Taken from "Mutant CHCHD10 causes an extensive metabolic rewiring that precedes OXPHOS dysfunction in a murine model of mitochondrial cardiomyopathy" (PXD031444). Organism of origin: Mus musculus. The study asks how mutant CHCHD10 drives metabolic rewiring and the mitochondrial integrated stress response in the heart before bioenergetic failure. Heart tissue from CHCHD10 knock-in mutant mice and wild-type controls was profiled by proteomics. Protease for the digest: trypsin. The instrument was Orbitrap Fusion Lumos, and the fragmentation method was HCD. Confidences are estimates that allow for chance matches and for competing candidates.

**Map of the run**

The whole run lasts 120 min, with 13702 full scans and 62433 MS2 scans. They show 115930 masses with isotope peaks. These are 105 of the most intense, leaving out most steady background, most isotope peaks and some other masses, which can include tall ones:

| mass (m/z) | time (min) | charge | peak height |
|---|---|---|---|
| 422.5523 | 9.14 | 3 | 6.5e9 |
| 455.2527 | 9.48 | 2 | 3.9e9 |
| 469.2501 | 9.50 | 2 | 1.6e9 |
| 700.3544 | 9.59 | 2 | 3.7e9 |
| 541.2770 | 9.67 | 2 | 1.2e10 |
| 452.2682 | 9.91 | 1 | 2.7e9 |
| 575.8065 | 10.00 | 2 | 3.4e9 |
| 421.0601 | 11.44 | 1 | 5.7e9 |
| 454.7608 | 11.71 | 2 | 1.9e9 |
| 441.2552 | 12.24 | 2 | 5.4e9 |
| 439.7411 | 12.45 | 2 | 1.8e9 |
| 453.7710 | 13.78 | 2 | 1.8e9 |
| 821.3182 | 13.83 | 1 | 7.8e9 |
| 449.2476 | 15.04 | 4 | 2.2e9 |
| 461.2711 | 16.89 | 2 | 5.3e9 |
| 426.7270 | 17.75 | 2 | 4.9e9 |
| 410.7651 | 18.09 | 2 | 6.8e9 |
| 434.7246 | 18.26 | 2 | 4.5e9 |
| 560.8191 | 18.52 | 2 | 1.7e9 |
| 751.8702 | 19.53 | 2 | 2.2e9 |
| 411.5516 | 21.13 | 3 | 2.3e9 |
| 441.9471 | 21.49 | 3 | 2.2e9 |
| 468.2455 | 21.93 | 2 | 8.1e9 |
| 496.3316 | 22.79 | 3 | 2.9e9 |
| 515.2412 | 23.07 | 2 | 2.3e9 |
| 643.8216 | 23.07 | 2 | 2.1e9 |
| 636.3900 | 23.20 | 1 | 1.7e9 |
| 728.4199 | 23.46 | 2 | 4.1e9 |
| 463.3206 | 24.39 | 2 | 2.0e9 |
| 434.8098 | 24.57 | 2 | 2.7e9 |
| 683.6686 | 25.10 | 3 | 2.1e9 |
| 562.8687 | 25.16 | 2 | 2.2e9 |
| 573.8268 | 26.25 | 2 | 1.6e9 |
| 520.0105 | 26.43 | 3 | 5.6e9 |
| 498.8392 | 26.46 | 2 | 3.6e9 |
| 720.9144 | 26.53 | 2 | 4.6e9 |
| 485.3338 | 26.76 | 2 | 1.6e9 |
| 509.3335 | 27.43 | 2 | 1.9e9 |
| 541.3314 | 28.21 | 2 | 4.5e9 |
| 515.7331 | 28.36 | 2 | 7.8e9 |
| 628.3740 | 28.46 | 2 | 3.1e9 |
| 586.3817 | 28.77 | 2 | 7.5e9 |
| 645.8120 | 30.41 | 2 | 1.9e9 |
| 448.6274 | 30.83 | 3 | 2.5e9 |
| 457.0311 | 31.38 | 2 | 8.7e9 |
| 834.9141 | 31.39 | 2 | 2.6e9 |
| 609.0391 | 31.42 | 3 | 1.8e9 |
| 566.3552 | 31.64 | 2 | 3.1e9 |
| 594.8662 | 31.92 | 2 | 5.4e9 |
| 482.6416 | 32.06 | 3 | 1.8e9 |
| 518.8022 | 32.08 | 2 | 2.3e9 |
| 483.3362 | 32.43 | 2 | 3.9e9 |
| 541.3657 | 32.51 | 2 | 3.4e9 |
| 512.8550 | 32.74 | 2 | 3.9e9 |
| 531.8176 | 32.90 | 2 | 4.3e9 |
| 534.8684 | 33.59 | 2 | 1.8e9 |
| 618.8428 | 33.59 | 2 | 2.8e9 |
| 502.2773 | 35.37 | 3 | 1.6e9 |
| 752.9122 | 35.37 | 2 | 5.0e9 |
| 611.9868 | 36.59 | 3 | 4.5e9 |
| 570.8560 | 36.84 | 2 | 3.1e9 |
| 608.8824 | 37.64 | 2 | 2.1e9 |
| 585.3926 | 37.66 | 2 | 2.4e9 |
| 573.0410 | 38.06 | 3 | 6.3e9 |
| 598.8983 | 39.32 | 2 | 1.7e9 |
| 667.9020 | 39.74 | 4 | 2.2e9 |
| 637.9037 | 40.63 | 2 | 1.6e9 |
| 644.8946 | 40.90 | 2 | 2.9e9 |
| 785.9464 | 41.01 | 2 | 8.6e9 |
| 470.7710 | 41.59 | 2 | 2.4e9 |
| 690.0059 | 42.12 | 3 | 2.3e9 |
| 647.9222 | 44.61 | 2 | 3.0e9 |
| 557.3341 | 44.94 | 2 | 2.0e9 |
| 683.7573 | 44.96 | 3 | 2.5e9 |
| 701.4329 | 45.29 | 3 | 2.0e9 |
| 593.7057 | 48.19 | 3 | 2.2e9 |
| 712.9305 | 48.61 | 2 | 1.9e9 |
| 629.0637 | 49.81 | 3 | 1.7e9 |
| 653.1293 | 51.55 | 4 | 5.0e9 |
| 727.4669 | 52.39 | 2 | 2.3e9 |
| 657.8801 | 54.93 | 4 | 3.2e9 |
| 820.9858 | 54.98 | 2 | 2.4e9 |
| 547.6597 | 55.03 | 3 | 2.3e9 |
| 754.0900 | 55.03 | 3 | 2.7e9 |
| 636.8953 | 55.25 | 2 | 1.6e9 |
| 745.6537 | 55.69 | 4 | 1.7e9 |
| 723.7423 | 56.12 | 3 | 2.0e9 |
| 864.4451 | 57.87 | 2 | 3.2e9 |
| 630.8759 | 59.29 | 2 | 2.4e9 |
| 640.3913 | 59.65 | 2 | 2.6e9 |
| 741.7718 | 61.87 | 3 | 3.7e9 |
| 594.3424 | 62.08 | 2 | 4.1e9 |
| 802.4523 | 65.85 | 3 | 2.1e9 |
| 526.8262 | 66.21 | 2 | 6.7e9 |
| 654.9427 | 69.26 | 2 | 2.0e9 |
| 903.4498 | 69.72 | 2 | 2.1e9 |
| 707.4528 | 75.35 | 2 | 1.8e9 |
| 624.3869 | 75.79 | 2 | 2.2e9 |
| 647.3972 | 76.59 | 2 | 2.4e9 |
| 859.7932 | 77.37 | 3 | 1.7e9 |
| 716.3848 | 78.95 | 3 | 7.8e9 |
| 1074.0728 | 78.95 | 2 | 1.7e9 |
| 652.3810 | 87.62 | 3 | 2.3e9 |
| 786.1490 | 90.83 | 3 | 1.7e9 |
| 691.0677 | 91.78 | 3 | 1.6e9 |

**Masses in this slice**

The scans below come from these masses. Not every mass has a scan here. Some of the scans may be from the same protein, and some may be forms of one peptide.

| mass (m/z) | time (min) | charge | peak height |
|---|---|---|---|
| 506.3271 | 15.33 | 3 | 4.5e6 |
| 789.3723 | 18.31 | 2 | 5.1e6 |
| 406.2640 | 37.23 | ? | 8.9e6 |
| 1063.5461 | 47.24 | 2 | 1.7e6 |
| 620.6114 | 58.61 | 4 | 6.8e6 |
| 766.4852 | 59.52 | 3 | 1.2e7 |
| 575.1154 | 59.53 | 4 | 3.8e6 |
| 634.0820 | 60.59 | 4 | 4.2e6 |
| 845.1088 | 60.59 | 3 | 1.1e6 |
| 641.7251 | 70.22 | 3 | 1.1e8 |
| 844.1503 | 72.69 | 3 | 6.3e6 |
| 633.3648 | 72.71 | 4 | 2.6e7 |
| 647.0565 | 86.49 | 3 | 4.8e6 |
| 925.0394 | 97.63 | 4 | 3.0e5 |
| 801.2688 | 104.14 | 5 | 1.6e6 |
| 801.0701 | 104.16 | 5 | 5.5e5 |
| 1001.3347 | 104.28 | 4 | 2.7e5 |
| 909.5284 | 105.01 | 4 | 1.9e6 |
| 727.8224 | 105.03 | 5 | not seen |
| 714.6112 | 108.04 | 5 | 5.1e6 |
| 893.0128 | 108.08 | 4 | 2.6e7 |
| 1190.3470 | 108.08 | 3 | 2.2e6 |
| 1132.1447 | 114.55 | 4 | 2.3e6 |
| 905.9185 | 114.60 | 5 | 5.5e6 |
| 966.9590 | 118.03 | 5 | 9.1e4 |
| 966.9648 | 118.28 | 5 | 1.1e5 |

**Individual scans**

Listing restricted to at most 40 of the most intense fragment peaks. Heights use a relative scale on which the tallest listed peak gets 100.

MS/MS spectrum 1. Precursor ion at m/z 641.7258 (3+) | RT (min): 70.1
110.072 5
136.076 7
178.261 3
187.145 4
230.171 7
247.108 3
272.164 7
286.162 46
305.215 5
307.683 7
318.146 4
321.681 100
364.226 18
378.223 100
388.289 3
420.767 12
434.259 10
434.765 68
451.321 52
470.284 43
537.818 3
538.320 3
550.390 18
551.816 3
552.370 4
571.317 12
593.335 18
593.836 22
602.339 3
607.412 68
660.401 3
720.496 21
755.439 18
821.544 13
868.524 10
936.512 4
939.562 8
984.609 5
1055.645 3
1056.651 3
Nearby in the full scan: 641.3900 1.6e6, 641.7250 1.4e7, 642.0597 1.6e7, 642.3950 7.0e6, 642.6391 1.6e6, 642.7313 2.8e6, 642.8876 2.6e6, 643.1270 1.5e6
Explained peaks: 110.072: immonium H, 136.076: immonium Y, 286.162: b2++, 305.215: whole tag, 321.681: b3++, 378.223: b4++, 434.259: b1, 434.765: b5++, 451.321: y1, 470.284: b6++, 550.390: y2, 551.816: b7++, 571.317: b2, 593.335: b8-H2O++, 593.836: b8-H2O++ M+1, 602.339: b8++, 607.412: y3, 720.496: y4, 755.439: b4, 821.544: y5, 868.524: b5, 939.562: b6, 984.609: y6, 1055.645: y7, 1056.651: y7 M+1
Proposed sequence: (tmtpro)-EHALLAYTLGVK(tmtpro)
ID confidence: near certain
From: Elongation factor 1-alpha 2 (Eef1a2, P62631) (or a close relative)

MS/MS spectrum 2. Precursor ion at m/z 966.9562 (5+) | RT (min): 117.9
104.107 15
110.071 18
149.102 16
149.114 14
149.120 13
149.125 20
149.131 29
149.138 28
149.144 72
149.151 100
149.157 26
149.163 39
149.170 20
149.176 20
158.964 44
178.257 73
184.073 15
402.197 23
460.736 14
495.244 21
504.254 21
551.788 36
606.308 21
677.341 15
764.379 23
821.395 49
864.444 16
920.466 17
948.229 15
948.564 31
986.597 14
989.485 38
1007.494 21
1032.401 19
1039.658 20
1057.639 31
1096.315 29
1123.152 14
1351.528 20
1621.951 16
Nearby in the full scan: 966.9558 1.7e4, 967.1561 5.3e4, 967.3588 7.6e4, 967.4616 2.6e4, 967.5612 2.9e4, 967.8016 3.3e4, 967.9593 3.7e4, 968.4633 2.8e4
Explained peaks: 606.308: b3, 677.341: b4, 764.379: b5, 821.395: b6, 920.466: b7, 948.229: y19+++, 948.564: y19+++ M+1, 989.485: b8-H2O, 1007.494: b8, 1039.658: y12++
Proposed sequence: (tmtpro)-EGN(deam)ASGVSLLEALDTILPPTRPTDK(tmtpro)PLRLPLQDVYK(tmtpro)
ID confidence: toss-up
From: Elongation factor 1-alpha 2 (Eef1a2, P62631), if the peptide is right

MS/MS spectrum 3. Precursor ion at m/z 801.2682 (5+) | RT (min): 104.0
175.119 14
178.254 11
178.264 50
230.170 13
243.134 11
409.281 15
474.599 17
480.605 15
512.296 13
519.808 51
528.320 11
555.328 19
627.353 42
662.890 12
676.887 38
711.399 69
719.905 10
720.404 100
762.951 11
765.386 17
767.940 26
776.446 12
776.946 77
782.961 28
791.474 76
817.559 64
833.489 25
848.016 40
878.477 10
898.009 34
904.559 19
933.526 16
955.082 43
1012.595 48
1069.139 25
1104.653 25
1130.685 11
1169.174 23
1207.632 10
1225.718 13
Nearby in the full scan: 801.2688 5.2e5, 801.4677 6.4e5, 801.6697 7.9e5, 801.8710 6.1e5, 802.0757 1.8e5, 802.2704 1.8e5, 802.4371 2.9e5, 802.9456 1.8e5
Explained peaks: 175.119: y1, 243.134: internal-LE, 409.281: y4++, 519.808: b4++, 555.328: b5++, 627.353: b7++, 676.887: b8++, 711.399: b9-H2O++, 720.404: b9++, 767.940: b10-H2O++, 776.946: b10++, 782.961: y11-NH3++, 791.474: y11++, 817.559: y4, 833.489: b11++, 848.016: y12++, 898.009: b12++, 904.559: y13++, 933.526: b13++, 955.082: y14++, 1012.595: y15++, 1069.139: y16++, 1104.653: y17++, 1130.685: y7, 1169.174: y18++, 1225.718: y19++
Proposed sequence: (tmtpro)-K(tmtpro)EGN(deam)ASGVSLLEALDTILPPTRPTDK(tmtpro)PLR
ID confidence: very likely
From: Elongation factor 1-alpha 2 (Eef1a2, P62631)

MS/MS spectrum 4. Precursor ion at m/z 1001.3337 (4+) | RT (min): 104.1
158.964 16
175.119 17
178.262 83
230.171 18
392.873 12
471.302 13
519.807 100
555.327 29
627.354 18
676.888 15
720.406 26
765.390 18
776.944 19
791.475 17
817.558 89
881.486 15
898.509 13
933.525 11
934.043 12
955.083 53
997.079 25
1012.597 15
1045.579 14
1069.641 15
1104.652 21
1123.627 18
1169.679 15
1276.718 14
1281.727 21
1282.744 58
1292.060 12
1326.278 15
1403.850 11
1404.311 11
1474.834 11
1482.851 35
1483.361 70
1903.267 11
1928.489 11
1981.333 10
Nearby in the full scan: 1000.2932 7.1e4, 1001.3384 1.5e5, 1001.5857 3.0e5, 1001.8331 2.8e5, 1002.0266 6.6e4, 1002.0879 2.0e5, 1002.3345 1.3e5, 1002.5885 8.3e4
The same neutral mass as scan 3, in a different charge state and at about the same time. Shared peaks include that scan's b10++, b13++, y1, y4, y11++, y14++, y15++ and y17++.
Explained peaks: 175.119: y1, 519.807: b4++, 555.327: b5++, 627.354: b7++, 676.888: b8++, 720.406: b9++, 776.944: b10++, 791.475: y11++, 817.558: y4, 933.525: b13++, 955.083: y14++, 997.079: p-NH3++++, 1012.597: y15++, 1104.652: y17++, 1482.851: y25++, 1483.361: y25++ M+1
Proposed sequence: (tmtpro)-K(tmtpro)EGN(deam)ASGVSLLEALDTILPPTRPTDK(tmtpro)PLR
ID confidence: near certain
From: Elongation factor 1-alpha 2 (Eef1a2, P62631)

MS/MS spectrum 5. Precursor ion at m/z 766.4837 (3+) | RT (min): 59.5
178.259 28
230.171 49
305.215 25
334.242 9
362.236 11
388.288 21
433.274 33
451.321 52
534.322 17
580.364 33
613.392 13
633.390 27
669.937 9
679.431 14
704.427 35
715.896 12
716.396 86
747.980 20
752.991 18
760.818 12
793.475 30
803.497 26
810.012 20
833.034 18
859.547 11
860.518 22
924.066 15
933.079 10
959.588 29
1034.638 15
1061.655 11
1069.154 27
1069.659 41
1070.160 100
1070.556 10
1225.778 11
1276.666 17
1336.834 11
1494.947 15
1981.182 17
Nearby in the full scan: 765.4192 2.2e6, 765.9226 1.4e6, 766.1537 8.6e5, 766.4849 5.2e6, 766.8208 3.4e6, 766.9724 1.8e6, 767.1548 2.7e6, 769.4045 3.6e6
Explained peaks: 305.215: whole tag, 433.274: b1, 451.321: y1, 534.322: b2, 580.364: y2, 613.392: y5++, 633.390: b3, 669.937: y6++, 679.431: y3, 704.427: b4, 747.980: y8++, 752.991: b9++, 793.475: y4, 803.497: b5, 810.012: b10++, 833.034: y10++, 859.547: b11++, 860.518: b6, 924.066: b12++, 959.588: b7, 1225.778: y5, 1494.947: y8
Proposed sequence: (tmtpro)-QTVAVGVIK(tmtpro)NVEK(tmtpro)
ID confidence: near certain
From: Elongation factor 1-alpha 2 (Eef1a2, P62631)

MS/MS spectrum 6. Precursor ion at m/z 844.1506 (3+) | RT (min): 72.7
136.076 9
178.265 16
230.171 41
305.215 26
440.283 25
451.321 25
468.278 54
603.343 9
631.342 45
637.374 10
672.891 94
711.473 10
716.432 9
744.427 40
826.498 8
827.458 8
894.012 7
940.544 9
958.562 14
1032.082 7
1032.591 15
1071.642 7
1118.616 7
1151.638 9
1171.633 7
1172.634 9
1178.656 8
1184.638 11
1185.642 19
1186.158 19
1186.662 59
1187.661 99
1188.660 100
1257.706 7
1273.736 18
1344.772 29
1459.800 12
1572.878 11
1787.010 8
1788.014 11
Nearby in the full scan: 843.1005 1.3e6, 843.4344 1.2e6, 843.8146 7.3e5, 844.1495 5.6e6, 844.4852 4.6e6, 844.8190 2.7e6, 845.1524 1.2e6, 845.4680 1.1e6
Explained peaks: 136.076: immonium Y, 305.215: whole tag, 440.283: a1, 451.321: y1, 468.278: b1, 603.343: a2, 631.342: b2, 637.374: y8++, 672.891: y9++, 711.473: y3, 716.432: a3, 744.427: b3, 826.498: y4, 827.458: b4-H2O, 894.012: y13++, 940.544: b5-H2O, 958.562: b5, 1032.082: y15++, 1032.591: y15++ M+1, 1071.642: b6, 1186.662: b7, 1257.706: b8, 1273.736: y8, 1344.772: y9, 1459.800: y10, 1572.878: y11, 1787.010: y13, 1788.014: y13 M+1
Proposed sequence: (tmtpro)-YYITIIDAPGHRDFIK(tmtpro)
ID confidence: near certain
From: Elongation factor 1-alpha 2 (Eef1a2, P62631)

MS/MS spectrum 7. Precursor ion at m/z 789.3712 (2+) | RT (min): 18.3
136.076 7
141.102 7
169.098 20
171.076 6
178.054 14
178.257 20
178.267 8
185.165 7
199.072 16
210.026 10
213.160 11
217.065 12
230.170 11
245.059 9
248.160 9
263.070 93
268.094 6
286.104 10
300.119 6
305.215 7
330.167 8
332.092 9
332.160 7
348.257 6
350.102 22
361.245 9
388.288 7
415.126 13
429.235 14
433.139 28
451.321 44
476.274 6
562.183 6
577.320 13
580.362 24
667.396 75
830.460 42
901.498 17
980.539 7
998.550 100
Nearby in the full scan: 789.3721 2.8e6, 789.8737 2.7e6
Explained peaks: 136.076: immonium Y, 141.102: internal-PA-CO, 169.098: internal-PA, 199.072: b2-CH4SO, 245.059: b2-H2O, 263.070: b2, 286.104: b3-CH4SO, 305.215: whole tag, 332.092: b3-H2O, 332.160: internal-PAY, 350.102: b3, 433.139: b4-H2O, 451.321: y1, 562.183: b5-H2O, 580.362: y2, 667.396: y3, 830.460: y4, 901.498: y5, 980.539: y6-H2O, 998.550: y6
Proposed sequence: M(ox)DSTEPAYSEK(tmtpro)
ID confidence: near certain
From: Elongation factor 1-alpha 2 (Eef1a2, P62631)

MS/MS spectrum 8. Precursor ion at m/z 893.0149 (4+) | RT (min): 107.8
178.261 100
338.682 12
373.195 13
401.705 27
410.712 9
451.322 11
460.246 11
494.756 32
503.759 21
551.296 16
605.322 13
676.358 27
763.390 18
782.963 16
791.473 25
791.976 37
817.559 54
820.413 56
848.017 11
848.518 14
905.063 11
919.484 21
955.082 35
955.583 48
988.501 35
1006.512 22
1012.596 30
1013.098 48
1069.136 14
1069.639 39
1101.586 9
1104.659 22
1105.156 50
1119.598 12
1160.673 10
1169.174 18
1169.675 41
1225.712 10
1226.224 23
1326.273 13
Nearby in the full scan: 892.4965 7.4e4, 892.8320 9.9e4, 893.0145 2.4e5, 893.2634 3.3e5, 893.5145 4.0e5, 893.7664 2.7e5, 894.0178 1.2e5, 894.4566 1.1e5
Against scan 3, this peptide measures about 433.27 Da lighter. Shared peaks include scan 3's y11++, y12++, y14++, y15++, y16++, y17++, y18++ and y19++.
Explained peaks: 605.322: b3, 676.358: b4, 763.390: b5, 782.963: y11-NH3++, 791.473: y11++, 791.976: y11++ M+1, 817.559: y4, 820.413: b6, 848.017: y12++, 848.518: y12++ M+1, 919.484: b7, 955.082: y14++, 955.583: y14++ M+1, 988.501: b8-H2O, 1006.512: b8, 1012.596: y15++, 1013.098: y15++ M+1, 1069.136: y16++, 1101.586: b9-H2O, 1104.659: y17++, 1105.156: y17++ M+1, 1119.598: b9, 1160.673: y18-NH3++, 1169.174: y18++, 1169.675: y18++ M+1, 1225.712: y19++, 1226.224: y19++ M+1
Proposed sequence: (tmtpro)-EGNASGVSLLEALDTILPPTRPTDK(tmtpro)PLR
ID confidence: near certain
From: Elongation factor 1-alpha 2 (Eef1a2, P62631)

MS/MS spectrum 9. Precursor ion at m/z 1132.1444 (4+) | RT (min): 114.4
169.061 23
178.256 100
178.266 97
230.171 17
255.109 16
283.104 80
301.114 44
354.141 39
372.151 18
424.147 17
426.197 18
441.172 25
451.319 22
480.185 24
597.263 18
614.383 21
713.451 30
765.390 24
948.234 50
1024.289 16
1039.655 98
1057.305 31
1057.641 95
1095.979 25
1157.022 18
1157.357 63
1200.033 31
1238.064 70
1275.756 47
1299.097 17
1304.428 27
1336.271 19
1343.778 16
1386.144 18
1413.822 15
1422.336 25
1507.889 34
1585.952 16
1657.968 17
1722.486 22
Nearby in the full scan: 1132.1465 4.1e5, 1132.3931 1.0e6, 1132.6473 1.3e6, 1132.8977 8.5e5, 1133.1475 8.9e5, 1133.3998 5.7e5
Explained peaks: 169.061: b2-H2O, 283.104: b3-H2O, 301.114: b3, 354.141: b4-H2O, 372.151: b4, 441.172: b5-H2O, 451.319: y1, 597.263: b7-H2O, 614.383: y2, 713.451: y3, 948.234: y19+++, 1039.655: y12++, 1057.305: y22+++, 1057.641: y22+++ M+1, 1157.022: y25+++, 1157.357: y25+++ M+1, 1200.033: y26+++, 1304.428: y29+++
Proposed sequence: EGNASGVSLLEALDTILPPTRPTDK(tmtpro)PLRLPLQDVYK(tmtpro)
ID confidence: very likely
From: Elongation factor 1-alpha 2 (Eef1a2, P62631)

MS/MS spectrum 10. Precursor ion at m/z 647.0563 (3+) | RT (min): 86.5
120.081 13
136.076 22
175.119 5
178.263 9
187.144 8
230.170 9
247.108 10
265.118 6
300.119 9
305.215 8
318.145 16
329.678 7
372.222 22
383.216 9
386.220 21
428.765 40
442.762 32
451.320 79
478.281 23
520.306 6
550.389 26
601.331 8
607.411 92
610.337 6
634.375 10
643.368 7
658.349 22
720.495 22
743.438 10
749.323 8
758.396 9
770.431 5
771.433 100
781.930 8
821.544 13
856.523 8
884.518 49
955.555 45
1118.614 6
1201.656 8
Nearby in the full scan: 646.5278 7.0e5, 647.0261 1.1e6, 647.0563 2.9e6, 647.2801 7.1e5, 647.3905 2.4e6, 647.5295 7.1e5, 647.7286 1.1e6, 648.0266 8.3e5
Compared with scan 1, this peptide measures about 15.99 Da heavier. Recurring here: that scan's y1, y2, y3, y4 and y5. Shifted by that mass, divided by the ion's charge: scan 1's b3++ to 329.678, b4 to 771.433, b4++ to 386.220, b5 to 884.518, b5++ to 442.762.
Explained peaks: 136.076: immonium Y, 247.108: internal-YT-H2O, 265.118: internal-YT, 305.215: whole tag, 329.678: b3++, 386.220: b4++, 442.762: b5++, 451.320: y1, 478.281: b6++, 550.389: y2, 601.331: b8-H2O++, 607.411: y3, 610.337: b8++, 658.349: b3, 720.495: y4, 743.438: a4, 771.433: b4, 821.544: y5, 856.523: a5, 884.518: b5, 955.555: b6, 1118.614: b7, 1201.656: b8-H2O
Proposed sequence: (tmtpro)-EH(ox)ALLAYTLGVK(tmtpro)
ID confidence: likely
From: Elongation factor 1-alpha 2 (Eef1a2, P62631) (or a close relative), if the peptide is right

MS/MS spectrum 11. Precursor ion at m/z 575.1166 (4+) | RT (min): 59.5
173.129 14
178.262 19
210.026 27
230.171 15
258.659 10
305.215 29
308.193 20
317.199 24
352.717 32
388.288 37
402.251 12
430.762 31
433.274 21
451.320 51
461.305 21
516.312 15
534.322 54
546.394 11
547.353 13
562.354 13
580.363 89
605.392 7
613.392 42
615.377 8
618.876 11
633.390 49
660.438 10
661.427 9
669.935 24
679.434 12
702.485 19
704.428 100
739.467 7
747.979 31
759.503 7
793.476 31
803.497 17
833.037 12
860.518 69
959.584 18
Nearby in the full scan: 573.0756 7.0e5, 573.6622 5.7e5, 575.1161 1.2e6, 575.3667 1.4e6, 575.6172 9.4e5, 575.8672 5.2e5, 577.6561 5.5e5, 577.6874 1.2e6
Same neutral mass as scan 5, at another charge and at about the same time. Recurring here: scan 5's y1, y2, y3, y4, y5++, y6++, y8++ and y10++.
Explained peaks: 305.215: whole tag, 433.274: b1, 451.320: y1, 516.312: b2-H2O, 534.322: b2, 546.394: internal-IK(tmtpro), 547.353: internal-K(tmtpro)N, 562.354: y2-H2O, 580.363: y2, 605.392: a3, 613.392: y5++, 615.377: b3-H2O, 633.390: b3, 660.438: internal-IK(tmtpro)N, 661.427: y3-H2O, 669.935: y6++, 679.434: y3, 702.485: internal-GVIK(tmtpro), 704.428: b4, 739.467: y8-NH3++, 747.979: y8++, 759.503: internal-VIK(tmtpro)N, 793.476: y4, 803.497: b5, 833.037: y10++, 860.518: b6, 959.584: b7
Proposed sequence: (tmtpro)-QTVAVGVIK(tmtpro)NVEK(tmtpro)
ID confidence: near certain
From: Elongation factor 1-alpha 2 (Eef1a2, P62631)

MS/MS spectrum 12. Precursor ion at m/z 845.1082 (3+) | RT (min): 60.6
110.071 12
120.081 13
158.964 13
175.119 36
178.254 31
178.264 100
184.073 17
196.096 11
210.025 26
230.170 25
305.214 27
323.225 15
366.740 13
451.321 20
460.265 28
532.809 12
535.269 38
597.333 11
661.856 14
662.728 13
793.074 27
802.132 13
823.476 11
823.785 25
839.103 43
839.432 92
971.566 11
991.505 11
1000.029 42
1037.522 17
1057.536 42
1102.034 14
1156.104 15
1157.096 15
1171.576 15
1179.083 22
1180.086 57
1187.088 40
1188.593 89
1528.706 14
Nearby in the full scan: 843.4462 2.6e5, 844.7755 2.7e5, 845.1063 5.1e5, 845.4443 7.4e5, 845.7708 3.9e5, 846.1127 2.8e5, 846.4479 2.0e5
Explained peaks: 120.081: immonium F, 175.119: y1, 305.214: whole tag, 460.265: y3, 532.809: y6++, 535.269: b2, 597.333: y7++, 661.856: y8++, 839.103: p-H2O+++, 839.432: p-NH3+++, 991.505: y14-NH3++, 1000.029: y14++, 1037.522: b13++, 1057.536: y15++, 1171.576: b15-NH3++, 1180.086: b15++
Proposed sequence: (tmtpro)-DDIFSSLEEEGK(tmtpro)DRER
ID confidence: very likely
From: Emerin (Emd, O08579)

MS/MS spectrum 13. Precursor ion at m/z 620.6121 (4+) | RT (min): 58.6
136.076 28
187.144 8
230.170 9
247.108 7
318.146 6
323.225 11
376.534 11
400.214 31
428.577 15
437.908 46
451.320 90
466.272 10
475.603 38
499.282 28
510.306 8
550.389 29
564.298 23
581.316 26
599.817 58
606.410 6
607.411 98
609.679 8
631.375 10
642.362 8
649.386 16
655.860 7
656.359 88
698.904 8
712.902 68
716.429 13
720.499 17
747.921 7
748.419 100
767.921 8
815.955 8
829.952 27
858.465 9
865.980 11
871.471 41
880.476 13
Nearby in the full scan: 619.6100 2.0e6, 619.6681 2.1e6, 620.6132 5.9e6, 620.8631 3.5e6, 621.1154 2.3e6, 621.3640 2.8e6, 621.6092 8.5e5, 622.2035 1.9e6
Against scan 1, the neutral mass is about 556.26 Da heavier. Recurring here: that scan's y1, y2, y3 and y4. Moved by the same mass, divided by the ion's charge: that scan's b2++ to 564.298 (b7++ here), b3++ to 599.817 (b8++ here), b4++ to 656.359 (b9++ here), b5++ to 712.902 (b10++ here), b6++ to 748.419 (b11++ here).
Explained peaks: 136.076: immonium Y, 376.534: b7+++, 400.214: b8+++, 437.908: b9+++, 451.320: y1, 475.603: b10+++, 499.282: b11+++, 550.389: y2, 564.298: b7++, 599.817: b8++, 607.411: y3, 656.359: b9++, 712.902: b10++, 720.499: y4, 748.419: b11++, 829.952: b12++, 871.471: b13-H2O++, 880.476: b13++
Proposed sequence: (tmtpro)-NGQTREHALLAYTLGVK(tmtpro)
ID confidence: near certain
From: Elongation factor 1-alpha 2 (Eef1a2, P62631) (or a close relative)

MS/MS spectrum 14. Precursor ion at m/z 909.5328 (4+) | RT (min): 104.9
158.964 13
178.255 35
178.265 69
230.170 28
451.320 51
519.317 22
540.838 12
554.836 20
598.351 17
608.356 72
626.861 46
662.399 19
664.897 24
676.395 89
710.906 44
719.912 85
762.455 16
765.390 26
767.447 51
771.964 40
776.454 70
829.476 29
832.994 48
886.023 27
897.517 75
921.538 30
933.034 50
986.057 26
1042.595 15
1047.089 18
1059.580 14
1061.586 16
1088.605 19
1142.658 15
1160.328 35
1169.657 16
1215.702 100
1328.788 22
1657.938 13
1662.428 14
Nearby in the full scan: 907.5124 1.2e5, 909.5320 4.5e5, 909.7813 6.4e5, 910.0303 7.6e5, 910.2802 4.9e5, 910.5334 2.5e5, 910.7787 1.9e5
Explained peaks: 451.320: y1, 519.317: b4++, 554.836: b5++, 598.351: b6++, 608.356: y8++, 626.861: b7++, 664.897: y9++, 676.395: b8++, 710.906: b9-H2O++, 719.912: b9++, 767.447: b10-H2O++, 771.964: y11++, 776.454: b10++, 829.476: y12++, 832.994: b11++, 886.023: y13++, 897.517: b12++, 921.538: y14++, 933.034: b13++, 986.057: y15++, 1042.595: y16++, 1047.089: b15++, 1088.605: b16-H2O++, 1142.658: y18++, 1215.702: y8, 1328.788: y9, 1657.938: y12
Proposed sequence: (tmtpro)-K(tmtpro)EGNASGVSLLEALDTILPPTRPTDK(tmtpro)
ID confidence: near certain
From: Elongation factor 1-alpha 2 (Eef1a2, P62631)

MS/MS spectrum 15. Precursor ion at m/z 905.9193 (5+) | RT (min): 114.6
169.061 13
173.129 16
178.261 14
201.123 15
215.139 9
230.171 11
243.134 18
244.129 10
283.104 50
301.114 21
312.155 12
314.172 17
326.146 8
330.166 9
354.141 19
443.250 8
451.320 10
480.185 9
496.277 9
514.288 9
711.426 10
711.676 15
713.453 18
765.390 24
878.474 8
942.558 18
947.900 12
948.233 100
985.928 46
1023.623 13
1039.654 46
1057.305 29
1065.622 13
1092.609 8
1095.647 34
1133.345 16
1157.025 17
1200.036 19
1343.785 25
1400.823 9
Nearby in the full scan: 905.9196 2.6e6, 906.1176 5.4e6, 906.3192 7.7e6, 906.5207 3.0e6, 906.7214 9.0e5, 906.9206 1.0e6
Same neutral mass as scan 9, at another charge and at about the same time. Recurring here: that scan's b3, y1, y3, y12++, y19+++, y22+++, y25+++ and y26+++.
Explained peaks: 169.061: b2-H2O, 173.129: internal-SL-CO, 201.123: internal-SL, 215.139: internal-TI, 243.134: internal-LE, 244.129: internal-SGV, 283.104: b3-H2O, 301.114: b3, 312.155: internal-LDT-H2O, 314.172: internal-LEA, 330.166: internal-LDT, 354.141: b4-H2O, 443.250: internal-SLLE, 451.320: y1, 713.453: y3, 948.233: y19+++, 985.928: y20+++, 1023.623: y21+++, 1039.654: y12++, 1057.305: y22+++, 1095.647: y23+++, 1133.345: y24+++, 1157.025: y25+++, 1200.036: y26+++
Proposed sequence: EGNASGVSLLEALDTILPPTRPTDK(tmtpro)PLRLPLQDVYK(tmtpro)
ID confidence: very likely
From: Elongation factor 1-alpha 2 (Eef1a2, P62631)

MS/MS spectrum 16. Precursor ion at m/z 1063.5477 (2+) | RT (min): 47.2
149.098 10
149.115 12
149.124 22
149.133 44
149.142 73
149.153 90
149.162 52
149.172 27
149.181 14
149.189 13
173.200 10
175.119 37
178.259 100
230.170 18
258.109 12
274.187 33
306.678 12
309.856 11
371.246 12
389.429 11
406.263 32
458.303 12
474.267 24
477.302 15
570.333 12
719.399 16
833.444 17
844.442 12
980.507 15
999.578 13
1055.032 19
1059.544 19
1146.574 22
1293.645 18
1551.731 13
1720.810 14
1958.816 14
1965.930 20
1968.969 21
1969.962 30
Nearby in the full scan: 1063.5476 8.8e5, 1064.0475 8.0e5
Explained peaks: 175.119: y1, 274.187: y2, 406.263: b1, 474.267: y4, 477.302: b2, 719.399: b4, 833.444: b5, 980.507: b6, 1055.032: p-NH3++, 1059.544: y9, 1146.574: y10, 1293.645: y11, 1720.810: y15
Proposed sequence: (tmtpro)-TANQNFSSQLQEAEVR
ID confidence: near certain
From: Myotonin-protein kinase (Dmpk, P54265)

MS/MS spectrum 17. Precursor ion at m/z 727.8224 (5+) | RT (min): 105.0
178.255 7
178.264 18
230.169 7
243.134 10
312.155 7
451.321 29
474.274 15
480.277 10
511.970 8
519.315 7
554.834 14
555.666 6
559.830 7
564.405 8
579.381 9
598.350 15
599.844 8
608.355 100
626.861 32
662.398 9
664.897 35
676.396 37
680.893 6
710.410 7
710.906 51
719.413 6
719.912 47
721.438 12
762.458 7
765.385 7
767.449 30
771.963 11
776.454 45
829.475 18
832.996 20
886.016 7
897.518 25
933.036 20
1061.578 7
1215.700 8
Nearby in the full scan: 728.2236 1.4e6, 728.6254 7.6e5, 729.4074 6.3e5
Same neutral mass as scan 14, at another charge and at about the same time. The peaks in common include scan 14's b13++, y1, y8, y8++, y9++, y11++, y12++ and y13++.
Explained peaks: 243.134: internal-LE, 451.321: y1, 519.315: b4++, 554.834: b5++, 559.830: y7++, 598.350: b6++, 599.844: y8-NH3++, 608.355: y8++, 626.861: b7++, 664.897: y9++, 676.396: b8++, 710.906: b9-H2O++, 719.912: b9++, 721.438: y10++, 767.449: b10-H2O++, 771.963: y11++, 776.454: b10++, 829.475: y12++, 832.996: b11++, 886.016: y13++, 897.518: b12++, 933.036: b13++, 1215.700: y8
Proposed sequence: (tmtpro)-K(tmtpro)EGNASGVSLLEALDTILPPTRPTDK(tmtpro)
ID confidence: near certain
From: Elongation factor 1-alpha 2 (Eef1a2, P62631)

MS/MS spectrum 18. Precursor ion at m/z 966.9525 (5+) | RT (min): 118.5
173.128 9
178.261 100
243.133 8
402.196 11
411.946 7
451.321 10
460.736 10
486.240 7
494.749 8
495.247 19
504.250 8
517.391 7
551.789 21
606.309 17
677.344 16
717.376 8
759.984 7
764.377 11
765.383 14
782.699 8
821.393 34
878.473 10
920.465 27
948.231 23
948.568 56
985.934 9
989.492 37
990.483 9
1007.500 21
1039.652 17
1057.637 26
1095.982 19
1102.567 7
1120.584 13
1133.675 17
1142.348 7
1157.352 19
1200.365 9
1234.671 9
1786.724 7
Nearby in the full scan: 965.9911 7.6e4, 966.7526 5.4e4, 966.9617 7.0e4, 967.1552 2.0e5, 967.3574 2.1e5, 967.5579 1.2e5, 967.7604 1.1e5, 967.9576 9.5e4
Relative to scan 15, the neutral mass is about 305.17 Da heavier. The peaks in common include scan 15's y1, y12++, y19+++ and y20+++.
Explained peaks: 451.321: y1, 606.309: b3, 677.344: b4, 764.377: b5, 821.393: b6, 920.465: b7, 948.231: y19+++, 948.568: y19+++ M+1, 985.934: y20+++, 989.492: b8-H2O, 990.483: b8-NH3, 1007.500: b8, 1039.652: y12++, 1102.567: b9-H2O, 1120.584: b9
Proposed sequence: (tmtpro)-EGN(deam)ASGVSLLEALDTILPPTRPTDK(tmtpro)PLRLPLQDVYK(tmtpro)
ID confidence: very likely
From: Elongation factor 1-alpha 2 (Eef1a2, P62631)

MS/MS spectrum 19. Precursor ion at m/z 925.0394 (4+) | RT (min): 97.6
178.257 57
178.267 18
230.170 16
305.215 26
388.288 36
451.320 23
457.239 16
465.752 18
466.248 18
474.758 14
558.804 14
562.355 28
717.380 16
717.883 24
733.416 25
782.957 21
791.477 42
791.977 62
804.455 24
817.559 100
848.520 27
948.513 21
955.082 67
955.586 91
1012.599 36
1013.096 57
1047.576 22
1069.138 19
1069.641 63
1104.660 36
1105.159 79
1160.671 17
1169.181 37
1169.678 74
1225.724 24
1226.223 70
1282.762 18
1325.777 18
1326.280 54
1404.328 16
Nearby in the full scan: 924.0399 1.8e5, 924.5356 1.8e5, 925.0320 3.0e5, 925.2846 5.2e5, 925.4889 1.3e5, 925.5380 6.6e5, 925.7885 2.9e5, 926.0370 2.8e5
Compared with scan 8, this peptide measures about 128.10 Da heavier. Shared peaks include that scan's y4, y11++, y14++, y15++, y16++, y17++, y18++ and y19++. Shifted by that mass: scan 8's b3 to 733.416 (b4 here), b4 to 804.455 (b5 here), b6 to 948.513 (b7 here), b7 to 1047.576 (b8 here).
Explained peaks: 305.215: whole tag, 465.752: b7-H2O++, 466.248: b7-NH3++, 474.758: b7++, 558.804: b9-H2O++, 562.355: b2, 733.416: b4, 782.957: y11-NH3++, 791.477: y11++, 791.977: y11++ M+1, 804.455: b5, 817.559: y4, 948.513: b7, 955.082: y14++, 955.586: y14++ M+1, 1012.599: y15++, 1013.096: y15++ M+1, 1047.576: b8, 1069.138: y16++, 1104.660: y17++, 1105.159: y17++ M+1, 1160.671: y18-NH3++, 1169.181: y18++, 1169.678: y18++ M+1, 1225.724: y19++, 1325.777: y21++, 1326.280: y21++ M+1
Proposed sequence: K(tmtpro)EGNASGVSLLEALDTILPPTRPTDK(tmtpro)PLR
ID confidence: very likely
From: Elongation factor 1-alpha 2 (Eef1a2, P62631)

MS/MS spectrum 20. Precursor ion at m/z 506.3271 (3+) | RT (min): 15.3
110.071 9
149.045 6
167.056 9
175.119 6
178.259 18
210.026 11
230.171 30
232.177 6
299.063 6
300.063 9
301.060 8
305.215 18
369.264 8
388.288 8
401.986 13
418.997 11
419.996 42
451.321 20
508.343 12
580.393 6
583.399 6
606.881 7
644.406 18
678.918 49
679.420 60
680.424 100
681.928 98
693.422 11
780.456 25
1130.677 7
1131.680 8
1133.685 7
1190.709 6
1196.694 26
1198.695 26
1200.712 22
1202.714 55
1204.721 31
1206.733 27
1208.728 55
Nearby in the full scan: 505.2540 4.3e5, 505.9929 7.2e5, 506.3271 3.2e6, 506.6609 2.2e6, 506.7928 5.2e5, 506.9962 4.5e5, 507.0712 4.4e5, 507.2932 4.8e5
Explained peaks: 305.215: whole tag, 369.264: b1++, 451.321: y1, 508.343: y2, 693.422: y5, 780.456: y6
Proposed sequence: (tmtpro)-K(tmtpro)SGGAGK(tmtpro)
ID confidence: very likely
From: Elongation factor 1-alpha 2 (Eef1a2, P62631)

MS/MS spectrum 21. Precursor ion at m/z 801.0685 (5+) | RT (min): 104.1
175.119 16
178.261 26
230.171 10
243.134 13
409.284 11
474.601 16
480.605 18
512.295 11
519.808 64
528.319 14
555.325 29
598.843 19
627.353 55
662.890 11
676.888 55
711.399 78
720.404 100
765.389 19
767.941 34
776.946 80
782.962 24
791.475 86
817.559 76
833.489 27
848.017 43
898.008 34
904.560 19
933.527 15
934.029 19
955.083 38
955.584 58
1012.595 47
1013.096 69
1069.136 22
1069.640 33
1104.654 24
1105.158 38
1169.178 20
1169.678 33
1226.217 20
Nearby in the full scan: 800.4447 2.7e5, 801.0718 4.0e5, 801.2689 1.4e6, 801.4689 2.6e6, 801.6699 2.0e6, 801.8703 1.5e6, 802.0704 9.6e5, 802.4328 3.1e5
Against scan 19, this peptide measures about 304.18 Da heavier. Recurring here: scan 19's y4, y11++, y14++, y15++, y16++, y17++ and y18++.
Explained peaks: 175.119: y1, 409.284: y4++, 711.399: b9-NH3++, 767.941: b10-NH3++, 782.962: y11-NH3++, 791.475: y11++, 817.559: y4, 848.017: y12++, 904.560: y13++, 955.083: y14++, 955.584: y14++ M+1, 1012.595: y15++, 1013.096: y15++ M+1, 1069.136: y16++, 1069.640: y16++ M+1, 1104.654: y17++, 1105.158: y17++ M+1, 1169.178: y18++, 1169.678: y18++ M+1
Proposed sequence: (tmtpro)-K(tmtpro)EGNASGVSLLEALDTILPPTRPTDK(tmtpro)PLR
ID confidence: very likely
From: Elongation factor 1-alpha 2 (Eef1a2, P62631)

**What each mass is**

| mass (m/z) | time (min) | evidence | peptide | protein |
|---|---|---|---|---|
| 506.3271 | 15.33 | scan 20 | (tmtpro)-K(tmtpro)SGGAGK(tmtpro) | Eef1a2 |
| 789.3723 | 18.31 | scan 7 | M(ox)DSTEPAYSEK(tmtpro) | Eef1a2 |
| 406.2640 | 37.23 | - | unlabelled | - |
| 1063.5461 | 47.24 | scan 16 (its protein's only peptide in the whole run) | (tmtpro)-TANQNFSSQLQEAEVR | Dmpk (rests on one peptide) |
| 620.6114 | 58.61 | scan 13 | (tmtpro)-NGQTREHALLAYTLGVK(tmtpro) | Eef1a2 (or a close relative) |
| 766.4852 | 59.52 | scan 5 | (tmtpro)-QTVAVGVIK(tmtpro)NVEK(tmtpro) | Eef1a2 |
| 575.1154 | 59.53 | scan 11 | (tmtpro)-QTVAVGVIK(tmtpro)NVEK(tmtpro) | Eef1a2 |
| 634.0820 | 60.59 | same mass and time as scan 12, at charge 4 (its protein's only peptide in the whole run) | (tmtpro)-DDIFSSLEEEGK(tmtpro)DRER | Emd (rests on one peptide) |
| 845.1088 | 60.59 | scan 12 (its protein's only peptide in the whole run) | (tmtpro)-DDIFSSLEEEGK(tmtpro)DRER | Emd (rests on one peptide) |
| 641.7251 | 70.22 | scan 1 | (tmtpro)-EHALLAYTLGVK(tmtpro) | Eef1a2 (or a close relative) |
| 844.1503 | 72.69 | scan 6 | (tmtpro)-YYITIIDAPGHRDFIK(tmtpro) | Eef1a2 |
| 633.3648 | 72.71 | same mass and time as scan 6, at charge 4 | (tmtpro)-YYITIIDAPGHRDFIK(tmtpro) | Eef1a2 |
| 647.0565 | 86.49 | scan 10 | (tmtpro)-EH(ox)ALLAYTLGVK(tmtpro) (uncertain) | Eef1a2 (or a close relative), if the peptide is right |
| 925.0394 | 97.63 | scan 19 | K(tmtpro)EGNASGVSLLEALDTILPPTRPTDK(tmtpro)PLR | Eef1a2 |
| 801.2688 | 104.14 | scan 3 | (tmtpro)-K(tmtpro)EGN(deam)ASGVSLLEALDTILPPTRPTDK(tmtpro)PLR | Eef1a2 |
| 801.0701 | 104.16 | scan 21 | (tmtpro)-K(tmtpro)EGNASGVSLLEALDTILPPTRPTDK(tmtpro)PLR | Eef1a2 |
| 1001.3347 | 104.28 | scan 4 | (tmtpro)-K(tmtpro)EGN(deam)ASGVSLLEALDTILPPTRPTDK(tmtpro)PLR | Eef1a2 |
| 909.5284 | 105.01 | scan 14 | (tmtpro)-K(tmtpro)EGNASGVSLLEALDTILPPTRPTDK(tmtpro) | Eef1a2 |
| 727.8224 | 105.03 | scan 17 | (tmtpro)-K(tmtpro)EGNASGVSLLEALDTILPPTRPTDK(tmtpro) | Eef1a2 |
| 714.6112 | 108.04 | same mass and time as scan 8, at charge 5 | (tmtpro)-EGNASGVSLLEALDTILPPTRPTDK(tmtpro)PLR | Eef1a2 |
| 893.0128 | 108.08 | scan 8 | (tmtpro)-EGNASGVSLLEALDTILPPTRPTDK(tmtpro)PLR | Eef1a2 |
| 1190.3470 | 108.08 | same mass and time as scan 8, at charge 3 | (tmtpro)-EGNASGVSLLEALDTILPPTRPTDK(tmtpro)PLR | Eef1a2 |
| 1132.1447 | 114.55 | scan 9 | EGNASGVSLLEALDTILPPTRPTDK(tmtpro)PLRLPLQDVYK(tmtpro) | Eef1a2 |
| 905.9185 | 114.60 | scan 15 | EGNASGVSLLEALDTILPPTRPTDK(tmtpro)PLRLPLQDVYK(tmtpro) | Eef1a2 |
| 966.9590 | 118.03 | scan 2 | (tmtpro)-EGN(deam)ASGVSLLEALDTILPPTRPTDK(tmtpro)PLRLPLQDVYK(tmtpro) (uncertain) | Eef1a2, if the peptide is right |
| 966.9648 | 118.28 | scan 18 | (tmtpro)-EGN(deam)ASGVSLLEALDTILPPTRPTDK(tmtpro)PLRLPLQDVYK(tmtpro) | Eef1a2 |

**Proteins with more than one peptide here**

- Scans 1, 3, 4, 5, 6, 7, 8, 9, 11, 13, 14, 15, 17, 18, 19, 20 and 21: 10 peptides of Elongation factor 1-alpha 2 (Eef1a2, P62631). These scans cover residues 85-100, 130-146, 155-165, 219-255 and 431-450 of its 463 residues. 2 of the peptides could also come from a close relative. Scans 2 and 10 may belong here too.